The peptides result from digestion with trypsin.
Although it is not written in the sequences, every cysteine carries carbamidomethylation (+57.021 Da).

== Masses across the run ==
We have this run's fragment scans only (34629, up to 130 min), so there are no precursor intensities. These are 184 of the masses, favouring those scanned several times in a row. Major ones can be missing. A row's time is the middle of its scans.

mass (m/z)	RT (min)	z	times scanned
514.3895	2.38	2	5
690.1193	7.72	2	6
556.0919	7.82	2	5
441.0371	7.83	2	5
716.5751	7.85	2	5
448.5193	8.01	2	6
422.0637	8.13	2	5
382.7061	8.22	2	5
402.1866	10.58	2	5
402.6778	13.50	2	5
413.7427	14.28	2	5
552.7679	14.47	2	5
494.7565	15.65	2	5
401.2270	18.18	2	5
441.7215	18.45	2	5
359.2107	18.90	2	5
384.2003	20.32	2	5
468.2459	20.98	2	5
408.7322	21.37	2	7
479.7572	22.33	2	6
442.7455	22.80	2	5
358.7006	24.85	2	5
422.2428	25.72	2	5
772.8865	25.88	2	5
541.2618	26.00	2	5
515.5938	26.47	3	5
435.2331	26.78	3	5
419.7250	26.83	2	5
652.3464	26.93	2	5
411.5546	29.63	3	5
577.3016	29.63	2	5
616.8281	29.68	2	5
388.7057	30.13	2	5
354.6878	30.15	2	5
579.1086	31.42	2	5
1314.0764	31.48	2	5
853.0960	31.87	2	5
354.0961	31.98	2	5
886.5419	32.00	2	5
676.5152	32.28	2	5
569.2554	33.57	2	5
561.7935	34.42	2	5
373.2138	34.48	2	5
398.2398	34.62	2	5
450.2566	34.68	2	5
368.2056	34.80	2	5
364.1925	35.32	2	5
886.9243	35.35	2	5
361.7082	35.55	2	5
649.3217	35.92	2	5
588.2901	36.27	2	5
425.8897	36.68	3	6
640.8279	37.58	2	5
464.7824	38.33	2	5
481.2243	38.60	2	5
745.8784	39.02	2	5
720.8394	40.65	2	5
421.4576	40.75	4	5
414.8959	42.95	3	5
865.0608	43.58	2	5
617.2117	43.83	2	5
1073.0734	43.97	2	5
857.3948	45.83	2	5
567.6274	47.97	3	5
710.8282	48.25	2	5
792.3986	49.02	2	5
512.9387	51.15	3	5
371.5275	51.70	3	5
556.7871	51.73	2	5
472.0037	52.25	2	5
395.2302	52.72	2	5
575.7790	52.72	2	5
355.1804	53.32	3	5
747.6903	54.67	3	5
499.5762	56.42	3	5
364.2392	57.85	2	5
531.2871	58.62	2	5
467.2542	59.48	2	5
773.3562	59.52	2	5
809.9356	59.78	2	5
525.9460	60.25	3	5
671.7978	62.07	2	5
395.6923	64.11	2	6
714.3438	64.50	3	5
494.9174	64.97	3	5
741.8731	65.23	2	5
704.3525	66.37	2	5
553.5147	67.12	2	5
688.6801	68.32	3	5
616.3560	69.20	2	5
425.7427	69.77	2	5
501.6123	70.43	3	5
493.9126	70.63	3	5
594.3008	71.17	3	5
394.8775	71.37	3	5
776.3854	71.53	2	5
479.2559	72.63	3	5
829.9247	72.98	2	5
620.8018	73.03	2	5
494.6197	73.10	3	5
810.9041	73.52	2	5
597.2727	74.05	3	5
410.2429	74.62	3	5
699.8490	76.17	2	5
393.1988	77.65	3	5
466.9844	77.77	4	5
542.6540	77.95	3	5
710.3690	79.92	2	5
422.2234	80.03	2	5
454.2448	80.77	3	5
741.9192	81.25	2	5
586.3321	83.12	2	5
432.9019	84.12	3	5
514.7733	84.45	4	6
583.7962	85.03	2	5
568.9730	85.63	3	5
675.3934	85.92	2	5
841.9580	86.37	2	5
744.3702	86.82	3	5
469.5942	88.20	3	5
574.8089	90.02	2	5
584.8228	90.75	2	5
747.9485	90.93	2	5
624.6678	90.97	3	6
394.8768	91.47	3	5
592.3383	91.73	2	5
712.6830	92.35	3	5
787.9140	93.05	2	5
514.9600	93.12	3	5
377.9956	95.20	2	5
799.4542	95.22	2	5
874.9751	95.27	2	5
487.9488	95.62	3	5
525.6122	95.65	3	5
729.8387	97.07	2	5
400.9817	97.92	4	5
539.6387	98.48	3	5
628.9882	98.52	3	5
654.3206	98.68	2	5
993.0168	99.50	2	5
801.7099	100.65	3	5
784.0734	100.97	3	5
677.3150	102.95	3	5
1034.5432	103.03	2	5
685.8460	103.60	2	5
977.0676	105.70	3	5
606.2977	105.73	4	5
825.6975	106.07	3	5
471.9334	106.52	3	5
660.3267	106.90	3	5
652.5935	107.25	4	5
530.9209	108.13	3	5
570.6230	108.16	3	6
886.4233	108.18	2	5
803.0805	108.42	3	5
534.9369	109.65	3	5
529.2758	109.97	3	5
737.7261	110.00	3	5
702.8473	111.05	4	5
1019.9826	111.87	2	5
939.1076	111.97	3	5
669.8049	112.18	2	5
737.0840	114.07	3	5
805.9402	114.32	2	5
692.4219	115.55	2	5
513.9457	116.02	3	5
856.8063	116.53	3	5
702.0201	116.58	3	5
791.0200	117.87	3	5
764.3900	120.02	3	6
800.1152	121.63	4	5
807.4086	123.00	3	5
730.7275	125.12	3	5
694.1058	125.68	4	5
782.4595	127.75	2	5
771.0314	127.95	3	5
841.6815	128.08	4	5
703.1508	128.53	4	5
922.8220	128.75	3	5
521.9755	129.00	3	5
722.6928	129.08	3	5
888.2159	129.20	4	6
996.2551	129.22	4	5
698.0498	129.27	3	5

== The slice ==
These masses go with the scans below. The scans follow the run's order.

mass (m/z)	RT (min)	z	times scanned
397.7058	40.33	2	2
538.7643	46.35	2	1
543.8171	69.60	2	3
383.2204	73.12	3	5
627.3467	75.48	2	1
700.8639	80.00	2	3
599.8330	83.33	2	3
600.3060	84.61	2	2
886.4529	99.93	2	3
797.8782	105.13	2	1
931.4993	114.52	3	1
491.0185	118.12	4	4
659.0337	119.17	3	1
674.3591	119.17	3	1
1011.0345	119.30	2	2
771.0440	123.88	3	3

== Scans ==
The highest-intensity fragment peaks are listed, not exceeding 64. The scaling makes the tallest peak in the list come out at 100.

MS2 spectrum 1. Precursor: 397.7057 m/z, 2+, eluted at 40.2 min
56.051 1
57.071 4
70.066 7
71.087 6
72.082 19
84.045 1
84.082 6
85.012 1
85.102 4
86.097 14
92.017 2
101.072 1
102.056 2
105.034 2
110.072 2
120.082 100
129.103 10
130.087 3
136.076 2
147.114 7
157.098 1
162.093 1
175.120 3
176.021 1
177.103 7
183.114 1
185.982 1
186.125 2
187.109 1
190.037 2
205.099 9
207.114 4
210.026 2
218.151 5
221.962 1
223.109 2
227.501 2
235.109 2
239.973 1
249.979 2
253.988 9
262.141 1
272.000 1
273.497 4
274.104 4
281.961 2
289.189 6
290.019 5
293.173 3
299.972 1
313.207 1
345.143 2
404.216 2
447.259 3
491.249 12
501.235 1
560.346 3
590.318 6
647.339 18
ID: FGVSDAAK
Confidence: confident
What each peak is:
72.08,imm. V
84.08,imm. K-NH3
120.08,imm. F
129.10,y1-H2O
130.09,y1-NH3
147.11,y1
157.10,int(GV)
177.10,a2
187.11,int(VS)
205.10,b2
218.15,y2
274.10,int(SDA)
289.19,y3
345.14,int(SDAA)
404.22,y4
491.25,y5
590.32,y6
647.34,y7

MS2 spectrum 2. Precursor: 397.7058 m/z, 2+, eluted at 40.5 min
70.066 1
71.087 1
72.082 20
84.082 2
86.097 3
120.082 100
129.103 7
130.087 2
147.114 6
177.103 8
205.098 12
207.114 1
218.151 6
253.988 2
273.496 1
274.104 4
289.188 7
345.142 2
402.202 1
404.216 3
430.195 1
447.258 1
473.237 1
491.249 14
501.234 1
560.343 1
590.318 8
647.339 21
The same precursor as scan 1 and at about the same time. Recurring here: scan 1's b2, y1, y2, y3, y4, y5, y6 and y7.
ID: FGVSDAAK
Confidence: confident
What each peak is:
72.08,imm. V
84.08,imm. K-NH3
120.08,imm. F
129.10,y1-H2O
130.09,y1-NH3
147.11,y1
177.10,a2
205.10,b2
218.15,y2
274.10,int(SDA)
289.19,y3
345.14,int(SDAA)
404.22,y4
473.24,y5-H2O
491.25,y5
590.32,y6
647.34,y7

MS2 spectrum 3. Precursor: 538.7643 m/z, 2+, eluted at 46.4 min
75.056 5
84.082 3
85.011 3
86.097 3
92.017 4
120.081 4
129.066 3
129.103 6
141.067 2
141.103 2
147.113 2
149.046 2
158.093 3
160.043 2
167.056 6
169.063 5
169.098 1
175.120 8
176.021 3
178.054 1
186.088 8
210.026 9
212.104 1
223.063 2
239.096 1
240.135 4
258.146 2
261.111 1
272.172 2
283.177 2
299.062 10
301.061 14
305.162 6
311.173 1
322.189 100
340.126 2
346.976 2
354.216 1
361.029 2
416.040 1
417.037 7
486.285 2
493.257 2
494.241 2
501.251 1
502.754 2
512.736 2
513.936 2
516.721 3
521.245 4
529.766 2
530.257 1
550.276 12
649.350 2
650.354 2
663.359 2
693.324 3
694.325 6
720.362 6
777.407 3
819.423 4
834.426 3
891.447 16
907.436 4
ID: GQGGGGLGGGFGR
Confidence: confident
What each peak is:
86.10,imm. L/I
120.08,imm. F
158.09,a2
169.06,b2-NH3
175.12,y1
186.09,b2
340.13,b5-NH3
493.26,y5
529.77,p-H2O^2
530.26,p-NH3^2
550.28,y6
663.36,y7
777.41,y9
834.43,y10
891.45,y11

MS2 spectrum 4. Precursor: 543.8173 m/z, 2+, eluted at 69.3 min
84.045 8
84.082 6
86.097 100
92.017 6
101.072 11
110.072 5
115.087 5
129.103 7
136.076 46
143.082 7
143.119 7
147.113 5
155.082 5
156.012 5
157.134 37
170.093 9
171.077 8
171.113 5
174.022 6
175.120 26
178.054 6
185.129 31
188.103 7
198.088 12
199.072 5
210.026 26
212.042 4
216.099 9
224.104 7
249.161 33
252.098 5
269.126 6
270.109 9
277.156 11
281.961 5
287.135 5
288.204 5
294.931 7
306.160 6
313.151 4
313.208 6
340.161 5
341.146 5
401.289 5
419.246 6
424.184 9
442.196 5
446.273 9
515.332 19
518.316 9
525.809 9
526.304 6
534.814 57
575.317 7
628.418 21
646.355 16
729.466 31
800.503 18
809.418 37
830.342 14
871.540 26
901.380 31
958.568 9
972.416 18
ID: QSAATLNLLR
Confidence: confident
What each peak is:
84.05,imm. Q-NH3
86.10,imm. L/I
101.07,a1
115.09,int(AA-CO)
143.08,int(AA)
175.12,y1
188.10,a2
198.09,b2-H2O
199.07,b2-NH3
216.10,b2
269.13,b3-H2O
270.11,b3-NH3
287.14,b3
288.20,y2
340.16,b4-H2O
341.15,b4-NH3
401.29,y3
442.20,b5-NH3
515.33,y4
534.81,p-H2O^2
628.42,y5
729.47,y6
800.50,y7
871.54,y8
958.57,y9

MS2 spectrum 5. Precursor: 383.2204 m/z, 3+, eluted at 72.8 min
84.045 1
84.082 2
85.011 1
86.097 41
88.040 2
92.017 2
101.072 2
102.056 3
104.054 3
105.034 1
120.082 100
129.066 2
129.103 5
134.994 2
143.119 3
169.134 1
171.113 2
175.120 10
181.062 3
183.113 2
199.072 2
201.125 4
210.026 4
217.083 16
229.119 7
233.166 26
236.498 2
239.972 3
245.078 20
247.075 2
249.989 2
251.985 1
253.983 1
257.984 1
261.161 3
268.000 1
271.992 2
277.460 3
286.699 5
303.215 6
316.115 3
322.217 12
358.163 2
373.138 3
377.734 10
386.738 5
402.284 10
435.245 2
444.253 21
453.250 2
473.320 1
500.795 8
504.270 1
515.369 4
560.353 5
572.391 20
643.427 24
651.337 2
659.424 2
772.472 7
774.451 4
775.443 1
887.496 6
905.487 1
ID: FLDEAGLVKR
Confidence: tentative
Runners-up: FLDEAGIVKR (tentative)
What each peak is (top candidate):
84.05,imm. E-H2O
84.08,imm. K-NH3
86.10,imm. L/I
88.04,imm. D
101.07,int(AG-CO)
102.06,imm. E
120.08,imm. F
129.07,int(AG)
143.12,int(GL-CO)
171.11,int(GL)
175.12,y1
201.13,int(LD-CO)
217.08,int(DE-CO)
229.12,int(LD)
233.17,a2
245.08,int(DE)
261.16,b2
286.70,y5^2
303.22,y2
316.12,int(DEA)
322.22,y6^2
358.16,int(LDE)
373.14,int(DEAG)
377.73,y7-H2O^2
386.74,y7^2
402.28,y3
435.25,y8-H2O^2
444.25,y8^2
500.80,y9^2
515.37,y4
572.39,y5
643.43,y6
772.47,y7
887.50,y8

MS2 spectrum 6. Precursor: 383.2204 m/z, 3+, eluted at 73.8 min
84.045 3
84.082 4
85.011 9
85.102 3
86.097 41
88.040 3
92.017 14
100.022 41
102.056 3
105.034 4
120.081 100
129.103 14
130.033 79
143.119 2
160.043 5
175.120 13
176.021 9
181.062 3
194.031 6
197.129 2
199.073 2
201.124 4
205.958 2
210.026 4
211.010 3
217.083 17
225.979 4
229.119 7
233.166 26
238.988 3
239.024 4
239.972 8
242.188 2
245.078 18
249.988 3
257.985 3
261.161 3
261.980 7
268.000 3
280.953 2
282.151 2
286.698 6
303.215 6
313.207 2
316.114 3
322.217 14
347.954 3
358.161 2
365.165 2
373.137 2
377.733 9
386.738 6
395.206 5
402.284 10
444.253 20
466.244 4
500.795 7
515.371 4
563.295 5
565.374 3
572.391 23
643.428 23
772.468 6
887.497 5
ID: FLDEAGLVKR
Confidence: tentative
Runners-up: FLDEAGIVKR (tentative)
What each peak is (top candidate):
84.05,imm. E-H2O
84.08,imm. K-NH3
86.10,imm. L/I
88.04,imm. D
102.06,imm. E
120.08,imm. F
175.12,y1
201.12,int(LD-CO)
217.08,int(DE-CO)
229.12,int(LD)
233.17,a2
245.08,int(DE)
261.16,b2
286.70,y5^2
303.22,y2
316.11,int(DEA)
322.22,y6^2
358.16,int(LDE)
373.14,int(DEAG)
377.73,y7-H2O^2
386.74,y7^2
402.28,y3
444.25,y8^2
500.80,y9^2
515.37,y4
572.39,y5
643.43,y6
772.47,y7
887.50,y8

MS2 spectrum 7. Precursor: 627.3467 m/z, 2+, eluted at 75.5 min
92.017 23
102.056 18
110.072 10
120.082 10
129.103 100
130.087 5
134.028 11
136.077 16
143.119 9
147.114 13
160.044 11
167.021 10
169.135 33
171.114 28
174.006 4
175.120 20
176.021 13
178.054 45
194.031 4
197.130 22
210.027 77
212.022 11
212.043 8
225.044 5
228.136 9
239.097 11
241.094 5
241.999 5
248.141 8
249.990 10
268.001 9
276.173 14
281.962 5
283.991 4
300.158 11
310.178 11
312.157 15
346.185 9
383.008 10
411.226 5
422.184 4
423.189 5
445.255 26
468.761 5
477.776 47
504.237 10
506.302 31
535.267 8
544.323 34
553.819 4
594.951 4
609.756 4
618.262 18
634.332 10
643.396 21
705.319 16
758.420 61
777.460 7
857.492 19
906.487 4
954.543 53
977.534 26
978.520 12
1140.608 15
ID: IGEPVDVVVNGR
Confidence: confident
What each peak is:
102.06,imm. E
143.12,a2
171.11,b2
175.12,y1
300.16,b3
312.16,int(PVD)
346.19,y3
411.23,int(PVDV)
445.26,y4
477.78,y9^2
544.32,y5
643.40,y6
758.42,y7
857.49,y8
954.54,y9
1140.61,y11

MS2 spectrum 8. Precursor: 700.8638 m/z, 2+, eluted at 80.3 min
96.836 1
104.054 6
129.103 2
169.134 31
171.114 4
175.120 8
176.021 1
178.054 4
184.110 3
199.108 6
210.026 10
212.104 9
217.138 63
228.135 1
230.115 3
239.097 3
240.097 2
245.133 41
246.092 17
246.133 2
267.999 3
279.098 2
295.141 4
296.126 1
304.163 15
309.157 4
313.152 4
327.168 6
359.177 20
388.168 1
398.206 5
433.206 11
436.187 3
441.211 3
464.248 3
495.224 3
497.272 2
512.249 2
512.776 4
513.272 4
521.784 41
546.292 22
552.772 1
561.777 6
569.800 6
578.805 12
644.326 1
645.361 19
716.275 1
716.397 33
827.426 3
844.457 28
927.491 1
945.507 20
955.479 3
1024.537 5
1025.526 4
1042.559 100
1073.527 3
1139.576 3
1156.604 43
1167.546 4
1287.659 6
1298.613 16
ID: IMNPTQAVLEER
Confidence: confident
What each peak is:
104.05,imm. M
171.11,int(AV)
175.12,y1
184.11,int(NP-CO)
199.11,int(PT)
212.10,int(NP)
217.14,a2
230.12,int(TQ)
245.13,b2
246.09,int(MN)
295.14,int(NPT-H2O)
304.16,y2
309.16,int(PTQ-H2O)
313.15,int(NPT)
327.17,int(PTQ)
359.18,b3
398.21,int(PTQA)
433.21,y3
441.21,int(NPTQ)
464.25,y8-H2O^2
497.27,int(PTQAV)
512.78,y9-H2O^2
513.27,y9-NH3^2
521.78,y9^2
546.29,y4
569.80,y10-H2O^2
578.81,y10^2
644.33,y11^2
645.36,y5
716.40,y6
827.43,y7-NH3
844.46,y7
927.49,y8-H2O
945.51,y8
1025.53,y9-NH3
1042.56,y9
1139.58,y10-NH3
1156.60,y10

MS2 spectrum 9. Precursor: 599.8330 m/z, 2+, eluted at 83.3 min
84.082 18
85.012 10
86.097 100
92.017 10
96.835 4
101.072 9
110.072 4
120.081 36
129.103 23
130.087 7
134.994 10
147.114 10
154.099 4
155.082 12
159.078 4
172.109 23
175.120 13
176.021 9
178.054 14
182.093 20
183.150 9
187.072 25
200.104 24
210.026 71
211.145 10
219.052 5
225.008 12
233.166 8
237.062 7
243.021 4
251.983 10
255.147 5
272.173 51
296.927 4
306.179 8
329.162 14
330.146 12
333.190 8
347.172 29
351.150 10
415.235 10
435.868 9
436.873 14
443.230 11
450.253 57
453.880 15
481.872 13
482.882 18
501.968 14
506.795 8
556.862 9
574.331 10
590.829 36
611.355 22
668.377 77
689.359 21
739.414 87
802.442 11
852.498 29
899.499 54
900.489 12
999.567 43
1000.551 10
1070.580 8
ID: QAFLAGPLEPR
Confidence: confident
What each peak is:
86.10,imm. L/I
101.07,a1
120.08,imm. F
155.08,int(GP)
172.11,a2
175.12,y1
182.09,b2-H2O
183.15,int(PL-CO)
200.10,b2
211.15,int(PL)
255.15,y2-NH3
272.17,y2
306.18,y5^2
329.16,b3-H2O
330.15,b3-NH3
347.17,b3
443.23,b4-NH3
590.83,p-H2O^2
611.36,y5
668.38,y6
739.41,y7
852.50,y8
999.57,y9

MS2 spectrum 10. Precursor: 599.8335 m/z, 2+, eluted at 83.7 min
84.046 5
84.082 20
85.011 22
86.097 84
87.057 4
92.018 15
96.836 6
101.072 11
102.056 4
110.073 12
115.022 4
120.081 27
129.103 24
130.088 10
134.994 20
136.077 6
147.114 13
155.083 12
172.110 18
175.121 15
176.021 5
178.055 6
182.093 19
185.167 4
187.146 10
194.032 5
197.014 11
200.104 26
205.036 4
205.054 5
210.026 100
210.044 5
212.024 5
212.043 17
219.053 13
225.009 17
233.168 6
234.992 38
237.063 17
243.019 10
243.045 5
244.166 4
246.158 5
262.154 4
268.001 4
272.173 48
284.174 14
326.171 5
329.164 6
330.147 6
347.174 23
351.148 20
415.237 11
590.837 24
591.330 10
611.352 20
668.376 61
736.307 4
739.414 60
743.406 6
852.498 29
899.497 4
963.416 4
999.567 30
The same precursor as scan 9 and at about the same time. Shared peaks include scan 9's b3, y1, y2, y5, y6, y7, y8 and y9.
ID: QAFLAGPLEPR
Confidence: confident
What each peak is:
84.05,imm. E-H2O
86.10,imm. L/I
101.07,a1
102.06,imm. E
120.08,imm. F
155.08,int(GP)
172.11,a2
175.12,y1
182.09,b2-H2O
200.10,b2
272.17,y2
329.16,b3-H2O
330.15,b3-NH3
347.17,b3
611.35,y5
668.38,y6
739.41,y7
852.50,y8
999.57,y9

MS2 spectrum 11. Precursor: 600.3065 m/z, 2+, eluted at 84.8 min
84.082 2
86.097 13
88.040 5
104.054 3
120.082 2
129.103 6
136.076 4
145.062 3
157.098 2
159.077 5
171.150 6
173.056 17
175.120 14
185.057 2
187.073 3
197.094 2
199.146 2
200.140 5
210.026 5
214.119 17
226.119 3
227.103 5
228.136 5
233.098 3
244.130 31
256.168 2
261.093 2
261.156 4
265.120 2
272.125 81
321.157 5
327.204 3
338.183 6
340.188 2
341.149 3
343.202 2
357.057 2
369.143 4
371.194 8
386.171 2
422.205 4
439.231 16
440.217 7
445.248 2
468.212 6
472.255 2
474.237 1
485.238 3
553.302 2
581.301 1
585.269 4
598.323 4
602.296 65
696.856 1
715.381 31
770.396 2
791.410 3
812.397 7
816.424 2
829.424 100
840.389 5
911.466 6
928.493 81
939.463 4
ID: DGVVNIYTYR
Confidence: confident
What each peak is:
86.10,imm. L/I
88.04,a1
129.10,int(GV-CO)
136.08,imm. Y
145.06,a2
157.10,int(GV)
171.15,int(VV-CO)
173.06,b2
175.12,y1
199.15,int(VV)
200.14,int(NI-CO)
214.12,int(VN)
228.14,int(NI)
244.13,a3
256.17,int(GVV)
265.12,int(YT)
272.13,b3
321.16,y2-NH3
327.20,int(VNI)
338.18,y2
343.20,a4
371.19,b4
422.21,y3-NH3
439.23,y3
468.21,b5-NH3
485.24,b5
581.30,b6-NH3
585.27,y4-NH3
598.32,b6
602.30,y4
715.38,y5
812.40,y6-NH3
829.42,y6
911.47,y7-NH3
928.49,y7

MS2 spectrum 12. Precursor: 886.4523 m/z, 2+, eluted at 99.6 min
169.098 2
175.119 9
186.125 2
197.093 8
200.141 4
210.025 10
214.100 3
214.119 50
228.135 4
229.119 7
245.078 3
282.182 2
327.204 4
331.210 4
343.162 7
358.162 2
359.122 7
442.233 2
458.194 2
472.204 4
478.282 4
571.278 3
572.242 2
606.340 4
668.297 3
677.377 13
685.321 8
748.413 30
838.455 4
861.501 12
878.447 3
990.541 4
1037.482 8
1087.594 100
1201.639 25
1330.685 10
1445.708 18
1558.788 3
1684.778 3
ID: VNIDENPEIAAQFGVR
Confidence: confident
What each peak is:
175.12,y1
186.13,a2
197.09,b2-NH3
200.14,int(NI-CO)
214.12,b2
228.14,int(NI)
229.12,int(ID)
245.08,int(DE)
327.20,b3
331.21,y3
343.16,int(NID)
358.16,int(IDE)
359.12,int(DEN)
442.23,b4
472.20,int(NIDE)
478.28,y4
571.28,b5
606.34,y5
668.30,b6-NH3
677.38,y6
685.32,b6
748.41,y7
861.50,y8
990.54,y9
1087.59,y10
1201.64,y11
1330.69,y12
1445.71,y13
1558.79,y14

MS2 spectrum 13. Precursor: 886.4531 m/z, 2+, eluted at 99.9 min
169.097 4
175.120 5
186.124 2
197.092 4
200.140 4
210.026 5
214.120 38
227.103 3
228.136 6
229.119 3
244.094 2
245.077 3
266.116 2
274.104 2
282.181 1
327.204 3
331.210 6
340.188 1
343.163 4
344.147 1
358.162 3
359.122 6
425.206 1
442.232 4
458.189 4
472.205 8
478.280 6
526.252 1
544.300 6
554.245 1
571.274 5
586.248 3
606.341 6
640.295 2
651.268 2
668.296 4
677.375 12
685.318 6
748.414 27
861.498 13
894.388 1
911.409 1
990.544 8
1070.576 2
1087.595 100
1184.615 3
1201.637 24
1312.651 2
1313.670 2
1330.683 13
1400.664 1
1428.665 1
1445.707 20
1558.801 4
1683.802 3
The same precursor as scan 12 and at about the same time. Recurring here: scan 12's y7, y8, y9, y10, y11, y12, y13 and y14.
ID: VNIDENPEIAAQFGVR
Confidence: confident
What each peak is:
175.12,y1
186.12,a2
197.09,b2-NH3
200.14,int(NI-CO)
214.12,b2
227.10,int(PE)
228.14,int(NI)
229.12,int(ID)
244.09,int(EN)
245.08,int(DE)
327.20,b3
331.21,y3
340.19,int(PEI)
343.16,int(NID)
358.16,int(IDE)
359.12,int(DEN)
425.21,b4-NH3
442.23,b4
472.21,int(NIDE)
478.28,y4
544.30,y10^2
554.25,b5-NH3
571.27,b5
606.34,y5
668.30,b6-NH3
677.38,y6
685.32,b6
748.41,y7
861.50,y8
894.39,b8-NH3
911.41,b8
990.54,y9
1070.58,y10-NH3
1087.60,y10
1184.62,y11-NH3
1201.64,y11
1330.68,y12
1445.71,y13
1558.80,y14

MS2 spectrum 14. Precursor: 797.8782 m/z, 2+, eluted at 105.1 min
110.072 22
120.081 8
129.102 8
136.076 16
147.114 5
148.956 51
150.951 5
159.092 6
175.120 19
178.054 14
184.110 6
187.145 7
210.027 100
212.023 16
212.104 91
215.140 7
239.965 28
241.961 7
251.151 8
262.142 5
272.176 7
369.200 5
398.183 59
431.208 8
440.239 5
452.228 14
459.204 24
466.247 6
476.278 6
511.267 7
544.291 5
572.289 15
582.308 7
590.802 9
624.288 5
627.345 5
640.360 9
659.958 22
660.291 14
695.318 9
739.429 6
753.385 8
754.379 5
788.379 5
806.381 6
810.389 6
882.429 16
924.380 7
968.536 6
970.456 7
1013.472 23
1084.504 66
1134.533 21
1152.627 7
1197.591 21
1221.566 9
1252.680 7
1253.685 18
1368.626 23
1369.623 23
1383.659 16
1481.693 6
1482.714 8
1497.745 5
ID: PNWIAMEYNTIDK
Confidence: fairly confident
What each peak is:
129.10,y1-H2O
136.08,imm. Y
147.11,y1
159.09,imm. W
184.11,a2
212.10,b2
262.14,y2
398.18,b3
476.28,y4
511.27,b4
582.31,b5
753.39,y6
882.43,y7
1013.47,y8
1084.50,y9
1197.59,y10
1383.66,y11

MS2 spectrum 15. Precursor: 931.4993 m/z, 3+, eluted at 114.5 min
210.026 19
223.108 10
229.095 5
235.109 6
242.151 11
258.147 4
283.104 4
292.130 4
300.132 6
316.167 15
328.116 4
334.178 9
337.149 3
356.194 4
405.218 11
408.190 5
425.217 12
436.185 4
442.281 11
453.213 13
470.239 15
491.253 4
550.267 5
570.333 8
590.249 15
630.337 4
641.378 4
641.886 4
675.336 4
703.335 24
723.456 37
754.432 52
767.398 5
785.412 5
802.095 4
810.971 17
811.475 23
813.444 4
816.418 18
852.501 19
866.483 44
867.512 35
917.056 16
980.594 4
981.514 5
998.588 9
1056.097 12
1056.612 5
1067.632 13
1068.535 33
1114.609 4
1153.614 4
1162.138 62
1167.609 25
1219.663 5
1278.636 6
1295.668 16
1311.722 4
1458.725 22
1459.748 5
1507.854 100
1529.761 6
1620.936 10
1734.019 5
ID: AVANNPDDYVLLPETISKEPLAPAVR
Confidence: confident
What each peak is:
229.10,int(NN)
242.15,b3
258.15,int(KE)
300.13,int(ANN)
328.12,int(PDD)
356.19,b4
442.28,y4
453.21,b5-NH3
470.24,b5
491.25,int(DYVL)
550.27,b6-NH3
590.25,int(PDDYV)
641.38,y12^2
641.89,y12^2 M+1
703.34,int(PDDYVL)
723.46,y7
754.43,y14^2
810.97,y15^2
811.48,y15^2 M+1
852.50,y8
867.51,y16^2
917.06,y17^2
980.59,y9
998.59,y18^2
1056.10,y19^2
1067.63,y10
1153.61,y21-NH3^2
1162.14,y21^2
1167.61,b22-NH3^2
1507.85,y14
1620.94,y15
1734.02,y16

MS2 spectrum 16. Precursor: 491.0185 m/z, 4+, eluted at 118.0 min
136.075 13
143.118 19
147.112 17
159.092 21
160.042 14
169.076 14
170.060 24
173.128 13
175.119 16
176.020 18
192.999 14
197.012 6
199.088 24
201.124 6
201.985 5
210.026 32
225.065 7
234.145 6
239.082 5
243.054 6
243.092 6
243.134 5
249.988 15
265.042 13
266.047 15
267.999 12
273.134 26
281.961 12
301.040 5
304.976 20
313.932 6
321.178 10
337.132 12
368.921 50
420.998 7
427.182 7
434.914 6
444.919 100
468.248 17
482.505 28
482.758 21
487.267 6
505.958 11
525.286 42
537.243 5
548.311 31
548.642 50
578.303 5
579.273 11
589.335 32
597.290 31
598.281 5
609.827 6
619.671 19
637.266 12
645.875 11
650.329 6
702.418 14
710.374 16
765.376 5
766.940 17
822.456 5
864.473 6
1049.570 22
ID: NWQELIKPNKIEFSSK
Confidence: confident
What each peak is:
147.11,y1
159.09,imm. W
234.15,y2
273.13,a2
321.18,y3
468.25,y4
525.29,y9^2
579.27,y5-H2O
589.34,y10^2
597.29,y5
645.88,y11^2
702.42,y12^2
710.37,y6
766.94,y13^2
822.46,y14-NH3^2
1049.57,y9

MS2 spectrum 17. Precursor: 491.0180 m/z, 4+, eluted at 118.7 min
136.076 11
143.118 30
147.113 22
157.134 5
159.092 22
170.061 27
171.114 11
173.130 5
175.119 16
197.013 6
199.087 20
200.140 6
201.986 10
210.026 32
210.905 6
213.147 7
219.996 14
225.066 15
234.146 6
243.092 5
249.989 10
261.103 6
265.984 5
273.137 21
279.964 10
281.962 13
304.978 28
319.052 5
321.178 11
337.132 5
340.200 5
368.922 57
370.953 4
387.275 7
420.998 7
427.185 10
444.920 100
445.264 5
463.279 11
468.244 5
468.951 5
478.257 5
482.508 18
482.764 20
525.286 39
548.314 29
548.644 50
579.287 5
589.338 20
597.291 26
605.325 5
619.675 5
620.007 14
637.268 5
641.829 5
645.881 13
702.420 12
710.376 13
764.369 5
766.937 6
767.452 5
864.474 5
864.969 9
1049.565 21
Same precursor as scan 16. Recurring here: scan 16's y5, y6, y9, y9^2, y10^2, y11^2, y12^2 and y13^2.
ID: NWQELIKPNKIEFSSK
Confidence: confident
What each peak is:
147.11,y1
159.09,imm. W
234.15,y2
273.14,a2
321.18,y3
340.20,int(KPN)
468.24,y4
525.29,y9^2
579.29,y5-H2O
589.34,y10^2
597.29,y5
645.88,y11^2
702.42,y12^2
710.38,y6
766.94,y13^2
864.47,b14^2
864.97,b14^2 M+1
1049.57,y9

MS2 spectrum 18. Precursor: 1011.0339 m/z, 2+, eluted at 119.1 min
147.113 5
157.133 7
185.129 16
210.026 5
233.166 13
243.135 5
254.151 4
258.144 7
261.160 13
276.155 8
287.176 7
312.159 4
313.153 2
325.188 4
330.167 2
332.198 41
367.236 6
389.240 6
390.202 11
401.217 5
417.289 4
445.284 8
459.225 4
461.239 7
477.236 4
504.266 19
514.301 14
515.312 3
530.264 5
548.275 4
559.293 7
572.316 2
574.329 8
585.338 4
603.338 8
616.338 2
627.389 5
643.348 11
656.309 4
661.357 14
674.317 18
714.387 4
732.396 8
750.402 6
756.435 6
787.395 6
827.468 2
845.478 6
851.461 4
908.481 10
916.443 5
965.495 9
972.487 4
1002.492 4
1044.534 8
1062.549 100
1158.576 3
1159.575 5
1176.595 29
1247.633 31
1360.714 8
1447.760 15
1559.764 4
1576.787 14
ID: AIFIESLANPGGTFVDIEK
Confidence: confident
What each peak is:
147.11,y1
157.13,a2
185.13,b2
233.17,int(IF-CO)
243.14,int(IE)
258.14,y2-H2O
261.16,int(IF)
276.16,y2
312.16,int(IES-H2O)
313.15,int(PGGT)
330.17,int(IES)
332.20,b3
389.24,y3
390.20,int(FIE)
417.29,a4
445.28,b4
477.24,int(FIES)
504.27,y4
559.29,int(PGGTFV)
574.33,b5
603.34,y5
643.35,b6-H2O
661.36,b6
732.40,y6-H2O
750.40,y6
756.44,b7-H2O
827.47,b8-H2O
845.48,b8
851.46,y7
908.48,y8
965.50,y9
1044.53,y10-H2O
1062.55,y10
1158.58,y11-H2O
1159.58,y11-NH3
1176.60,y11
1247.63,y12
1360.71,y13
1447.76,y14
1559.76,y15-NH3
1576.79,y15

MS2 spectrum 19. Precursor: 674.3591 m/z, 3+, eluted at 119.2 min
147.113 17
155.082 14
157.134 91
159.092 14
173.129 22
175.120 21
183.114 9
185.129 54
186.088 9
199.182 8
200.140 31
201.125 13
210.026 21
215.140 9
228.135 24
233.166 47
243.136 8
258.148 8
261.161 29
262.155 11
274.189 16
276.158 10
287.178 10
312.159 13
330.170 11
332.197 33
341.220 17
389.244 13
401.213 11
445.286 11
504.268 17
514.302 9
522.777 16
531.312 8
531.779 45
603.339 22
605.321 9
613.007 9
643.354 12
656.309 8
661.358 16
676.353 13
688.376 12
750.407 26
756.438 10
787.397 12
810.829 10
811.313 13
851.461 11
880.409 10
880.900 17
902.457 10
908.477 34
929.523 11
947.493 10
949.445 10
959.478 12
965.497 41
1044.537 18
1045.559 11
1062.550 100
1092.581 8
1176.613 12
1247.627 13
The same neutral mass as scan 18, at another charge and at about the same time. The peaks in common include that scan's y5, y6, y7, y8, y9, y10, y11 and y12.
ID: AIFIESLANPGGTFVDIEK
Confidence: confident
What each peak is:
147.11,y1
155.08,int(PG)
157.13,a2
173.13,int(SL-CO)
183.11,int(SL-H2O)
185.13,b2
186.09,int(AN)
201.13,int(SL)
215.14,int(IE-CO)
233.17,int(IF-CO)
243.14,int(IE)
258.15,y2-H2O
261.16,int(IF)
276.16,y2
312.16,int(IES-H2O)
330.17,int(IES)
332.20,b3
389.24,y3
445.29,b4
504.27,y4
522.78,y10-H2O^2
531.78,y10^2
603.34,y5
643.35,b6-H2O
661.36,b6
750.41,y6
756.44,b7-H2O
851.46,y7
908.48,y8
947.49,y9-H2O
965.50,y9
1044.54,y10-H2O
1062.55,y10
1176.61,y11
1247.63,y12

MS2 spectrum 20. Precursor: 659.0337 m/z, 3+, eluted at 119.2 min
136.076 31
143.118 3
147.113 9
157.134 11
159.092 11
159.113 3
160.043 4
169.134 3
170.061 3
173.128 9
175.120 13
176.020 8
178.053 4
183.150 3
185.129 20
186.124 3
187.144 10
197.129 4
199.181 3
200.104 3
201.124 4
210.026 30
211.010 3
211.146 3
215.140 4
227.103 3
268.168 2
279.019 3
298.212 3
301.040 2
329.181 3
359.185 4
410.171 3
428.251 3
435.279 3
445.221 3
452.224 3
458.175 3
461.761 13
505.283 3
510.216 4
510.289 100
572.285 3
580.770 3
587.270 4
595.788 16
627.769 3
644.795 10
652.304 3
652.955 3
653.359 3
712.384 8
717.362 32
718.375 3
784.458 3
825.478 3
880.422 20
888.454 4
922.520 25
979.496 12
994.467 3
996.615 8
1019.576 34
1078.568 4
ID: LTNVIDKLVVYPDNMLK
Confidence: confident
What each peak is:
136.08,imm. Y
147.11,y1
187.14,a2
197.13,b2-H2O
215.14,b2
329.18,b3
359.19,y6^2
428.25,b4
458.18,int(PDNM)
505.28,y4
653.36,p-NH3^3
717.36,y6
784.46,b7
880.42,y7
979.50,y8
996.62,b9
1078.57,y9

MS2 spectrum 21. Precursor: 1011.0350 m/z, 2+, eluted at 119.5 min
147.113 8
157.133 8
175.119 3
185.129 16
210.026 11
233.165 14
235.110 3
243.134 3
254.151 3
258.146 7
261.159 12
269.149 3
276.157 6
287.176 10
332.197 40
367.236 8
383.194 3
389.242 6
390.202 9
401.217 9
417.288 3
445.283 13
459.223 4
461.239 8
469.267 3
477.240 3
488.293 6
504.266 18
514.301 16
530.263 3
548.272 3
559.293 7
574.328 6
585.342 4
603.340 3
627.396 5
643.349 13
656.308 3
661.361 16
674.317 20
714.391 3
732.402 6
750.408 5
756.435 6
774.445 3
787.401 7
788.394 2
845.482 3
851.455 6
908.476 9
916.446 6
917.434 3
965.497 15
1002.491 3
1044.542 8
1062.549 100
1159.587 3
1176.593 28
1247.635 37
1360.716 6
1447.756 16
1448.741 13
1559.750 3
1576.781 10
Same neutral mass as scan 19, at another charge and at about the same time. Recurring here: scan 19's y5, y6, y7, y8, y9, y10, y11 and y12.
ID: AIFIESLANPGGTFVDIEK
Confidence: confident
What each peak is:
147.11,y1
157.13,a2
185.13,b2
233.17,int(IF-CO)
243.13,int(IE)
258.15,y2-H2O
261.16,int(IF)
276.16,y2
332.20,b3
389.24,y3
390.20,int(FIE)
417.29,a4
445.28,b4
477.24,int(FIES)
504.27,y4
559.29,int(PGGTFV)
574.33,b5
603.34,y5
643.35,b6-H2O
661.36,b6
732.40,y6-H2O
750.41,y6
756.44,b7-H2O
774.45,b7
845.48,b8
851.46,y7
908.48,y8
965.50,y9
1044.54,y10-H2O
1062.55,y10
1176.59,y11
1247.64,y12
1360.72,y13
1447.76,y14
1559.75,y15-NH3
1576.78,y15

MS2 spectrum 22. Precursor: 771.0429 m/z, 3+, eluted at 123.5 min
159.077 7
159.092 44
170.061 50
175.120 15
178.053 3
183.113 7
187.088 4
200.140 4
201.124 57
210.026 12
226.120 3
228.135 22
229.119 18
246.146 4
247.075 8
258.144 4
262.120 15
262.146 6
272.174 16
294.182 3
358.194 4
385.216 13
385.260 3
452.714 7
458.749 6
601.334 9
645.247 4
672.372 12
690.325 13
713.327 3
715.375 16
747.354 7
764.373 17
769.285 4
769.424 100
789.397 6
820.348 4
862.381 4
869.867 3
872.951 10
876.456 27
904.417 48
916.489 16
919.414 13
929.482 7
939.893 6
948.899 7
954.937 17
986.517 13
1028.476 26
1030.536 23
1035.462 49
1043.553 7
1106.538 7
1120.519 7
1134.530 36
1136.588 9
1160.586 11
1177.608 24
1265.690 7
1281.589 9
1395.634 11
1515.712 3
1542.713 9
ID: RFEAGEVDMVFNFPASELPR
Confidence: confident
What each peak is:
159.08,int(AS)
175.12,y1
201.12,int(EV-CO)
229.12,int(EV)
247.08,int(DM)
262.12,int(FN)
272.17,y2
385.22,y7^2
385.26,y3
452.71,b8^2
458.75,y8^2
601.33,y5
672.37,y6
690.33,b6
769.42,y7
789.40,b7
904.42,b8
916.49,y8
954.94,b17-H2O^2
1030.54,y9
1035.46,b9
1106.54,a10
1134.53,b10
1160.59,y10-NH3
1177.61,y10
1281.59,b11
1395.63,b12
1542.71,b13

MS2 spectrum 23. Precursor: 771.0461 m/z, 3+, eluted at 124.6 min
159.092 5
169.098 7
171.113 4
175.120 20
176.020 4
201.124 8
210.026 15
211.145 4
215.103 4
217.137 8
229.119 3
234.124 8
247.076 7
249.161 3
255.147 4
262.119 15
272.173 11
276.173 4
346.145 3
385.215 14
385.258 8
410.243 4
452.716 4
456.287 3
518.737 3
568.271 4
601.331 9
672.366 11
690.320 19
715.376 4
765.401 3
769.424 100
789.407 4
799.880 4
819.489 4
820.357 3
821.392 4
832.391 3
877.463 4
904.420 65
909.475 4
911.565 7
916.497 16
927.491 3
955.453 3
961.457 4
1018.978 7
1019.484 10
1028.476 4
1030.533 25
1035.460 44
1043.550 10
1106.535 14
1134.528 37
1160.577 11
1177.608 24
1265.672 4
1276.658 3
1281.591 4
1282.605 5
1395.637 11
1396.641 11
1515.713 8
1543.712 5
Same precursor as scan 22. Recurring here: scan 22's y3, y5, y6, y7, y7^2, y8, y9 and y10.
ID: RFEAGEVDMVFNFPASELPR
Confidence: confident
What each peak is:
169.10,int(PA)
175.12,y1
201.12,int(EV-CO)
211.15,int(LP)
215.10,int(VD)
229.12,int(EV)
234.12,int(FN-CO)
247.08,int(DM)
255.15,y2-NH3
262.12,int(FN)
272.17,y2
346.15,int(VDM)
385.22,y7^2
385.26,y3
452.72,b8^2
601.33,y5
672.37,y6
690.32,b6
769.42,y7
904.42,b8
916.50,y8
1030.53,y9
1035.46,b9
1106.54,a10
1134.53,b10
1160.58,y10-NH3
1177.61,y10
1276.66,y11
1281.59,b11
1282.61,b11 M+1
1395.64,b12
1396.64,b12 M+1

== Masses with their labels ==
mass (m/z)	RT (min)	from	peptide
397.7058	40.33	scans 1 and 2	FGVSDAAK
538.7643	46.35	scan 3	GQGGGGLGGGFGR
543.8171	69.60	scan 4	QSAATLNLLR
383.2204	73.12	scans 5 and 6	FLDEAGLVKR (I or L uncertain)
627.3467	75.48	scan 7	IGEPVDVVVNGR
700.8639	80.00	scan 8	IMNPTQAVLEER
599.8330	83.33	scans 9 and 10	QAFLAGPLEPR
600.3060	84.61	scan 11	DGVVNIYTYR
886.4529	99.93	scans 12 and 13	VNIDENPEIAAQFGVR
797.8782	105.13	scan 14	PNWIAMEYNTIDK
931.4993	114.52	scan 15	AVANNPDDYVLLPETISKEPLAPAVR
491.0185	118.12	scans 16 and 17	NWQELIKPNKIEFSSK
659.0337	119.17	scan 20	LTNVIDKLVVYPDNMLK
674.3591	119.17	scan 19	AIFIESLANPGGTFVDIEK
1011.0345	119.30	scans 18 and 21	AIFIESLANPGGTFVDIEK
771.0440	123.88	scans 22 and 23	RFEAGEVDMVFNFPASELPR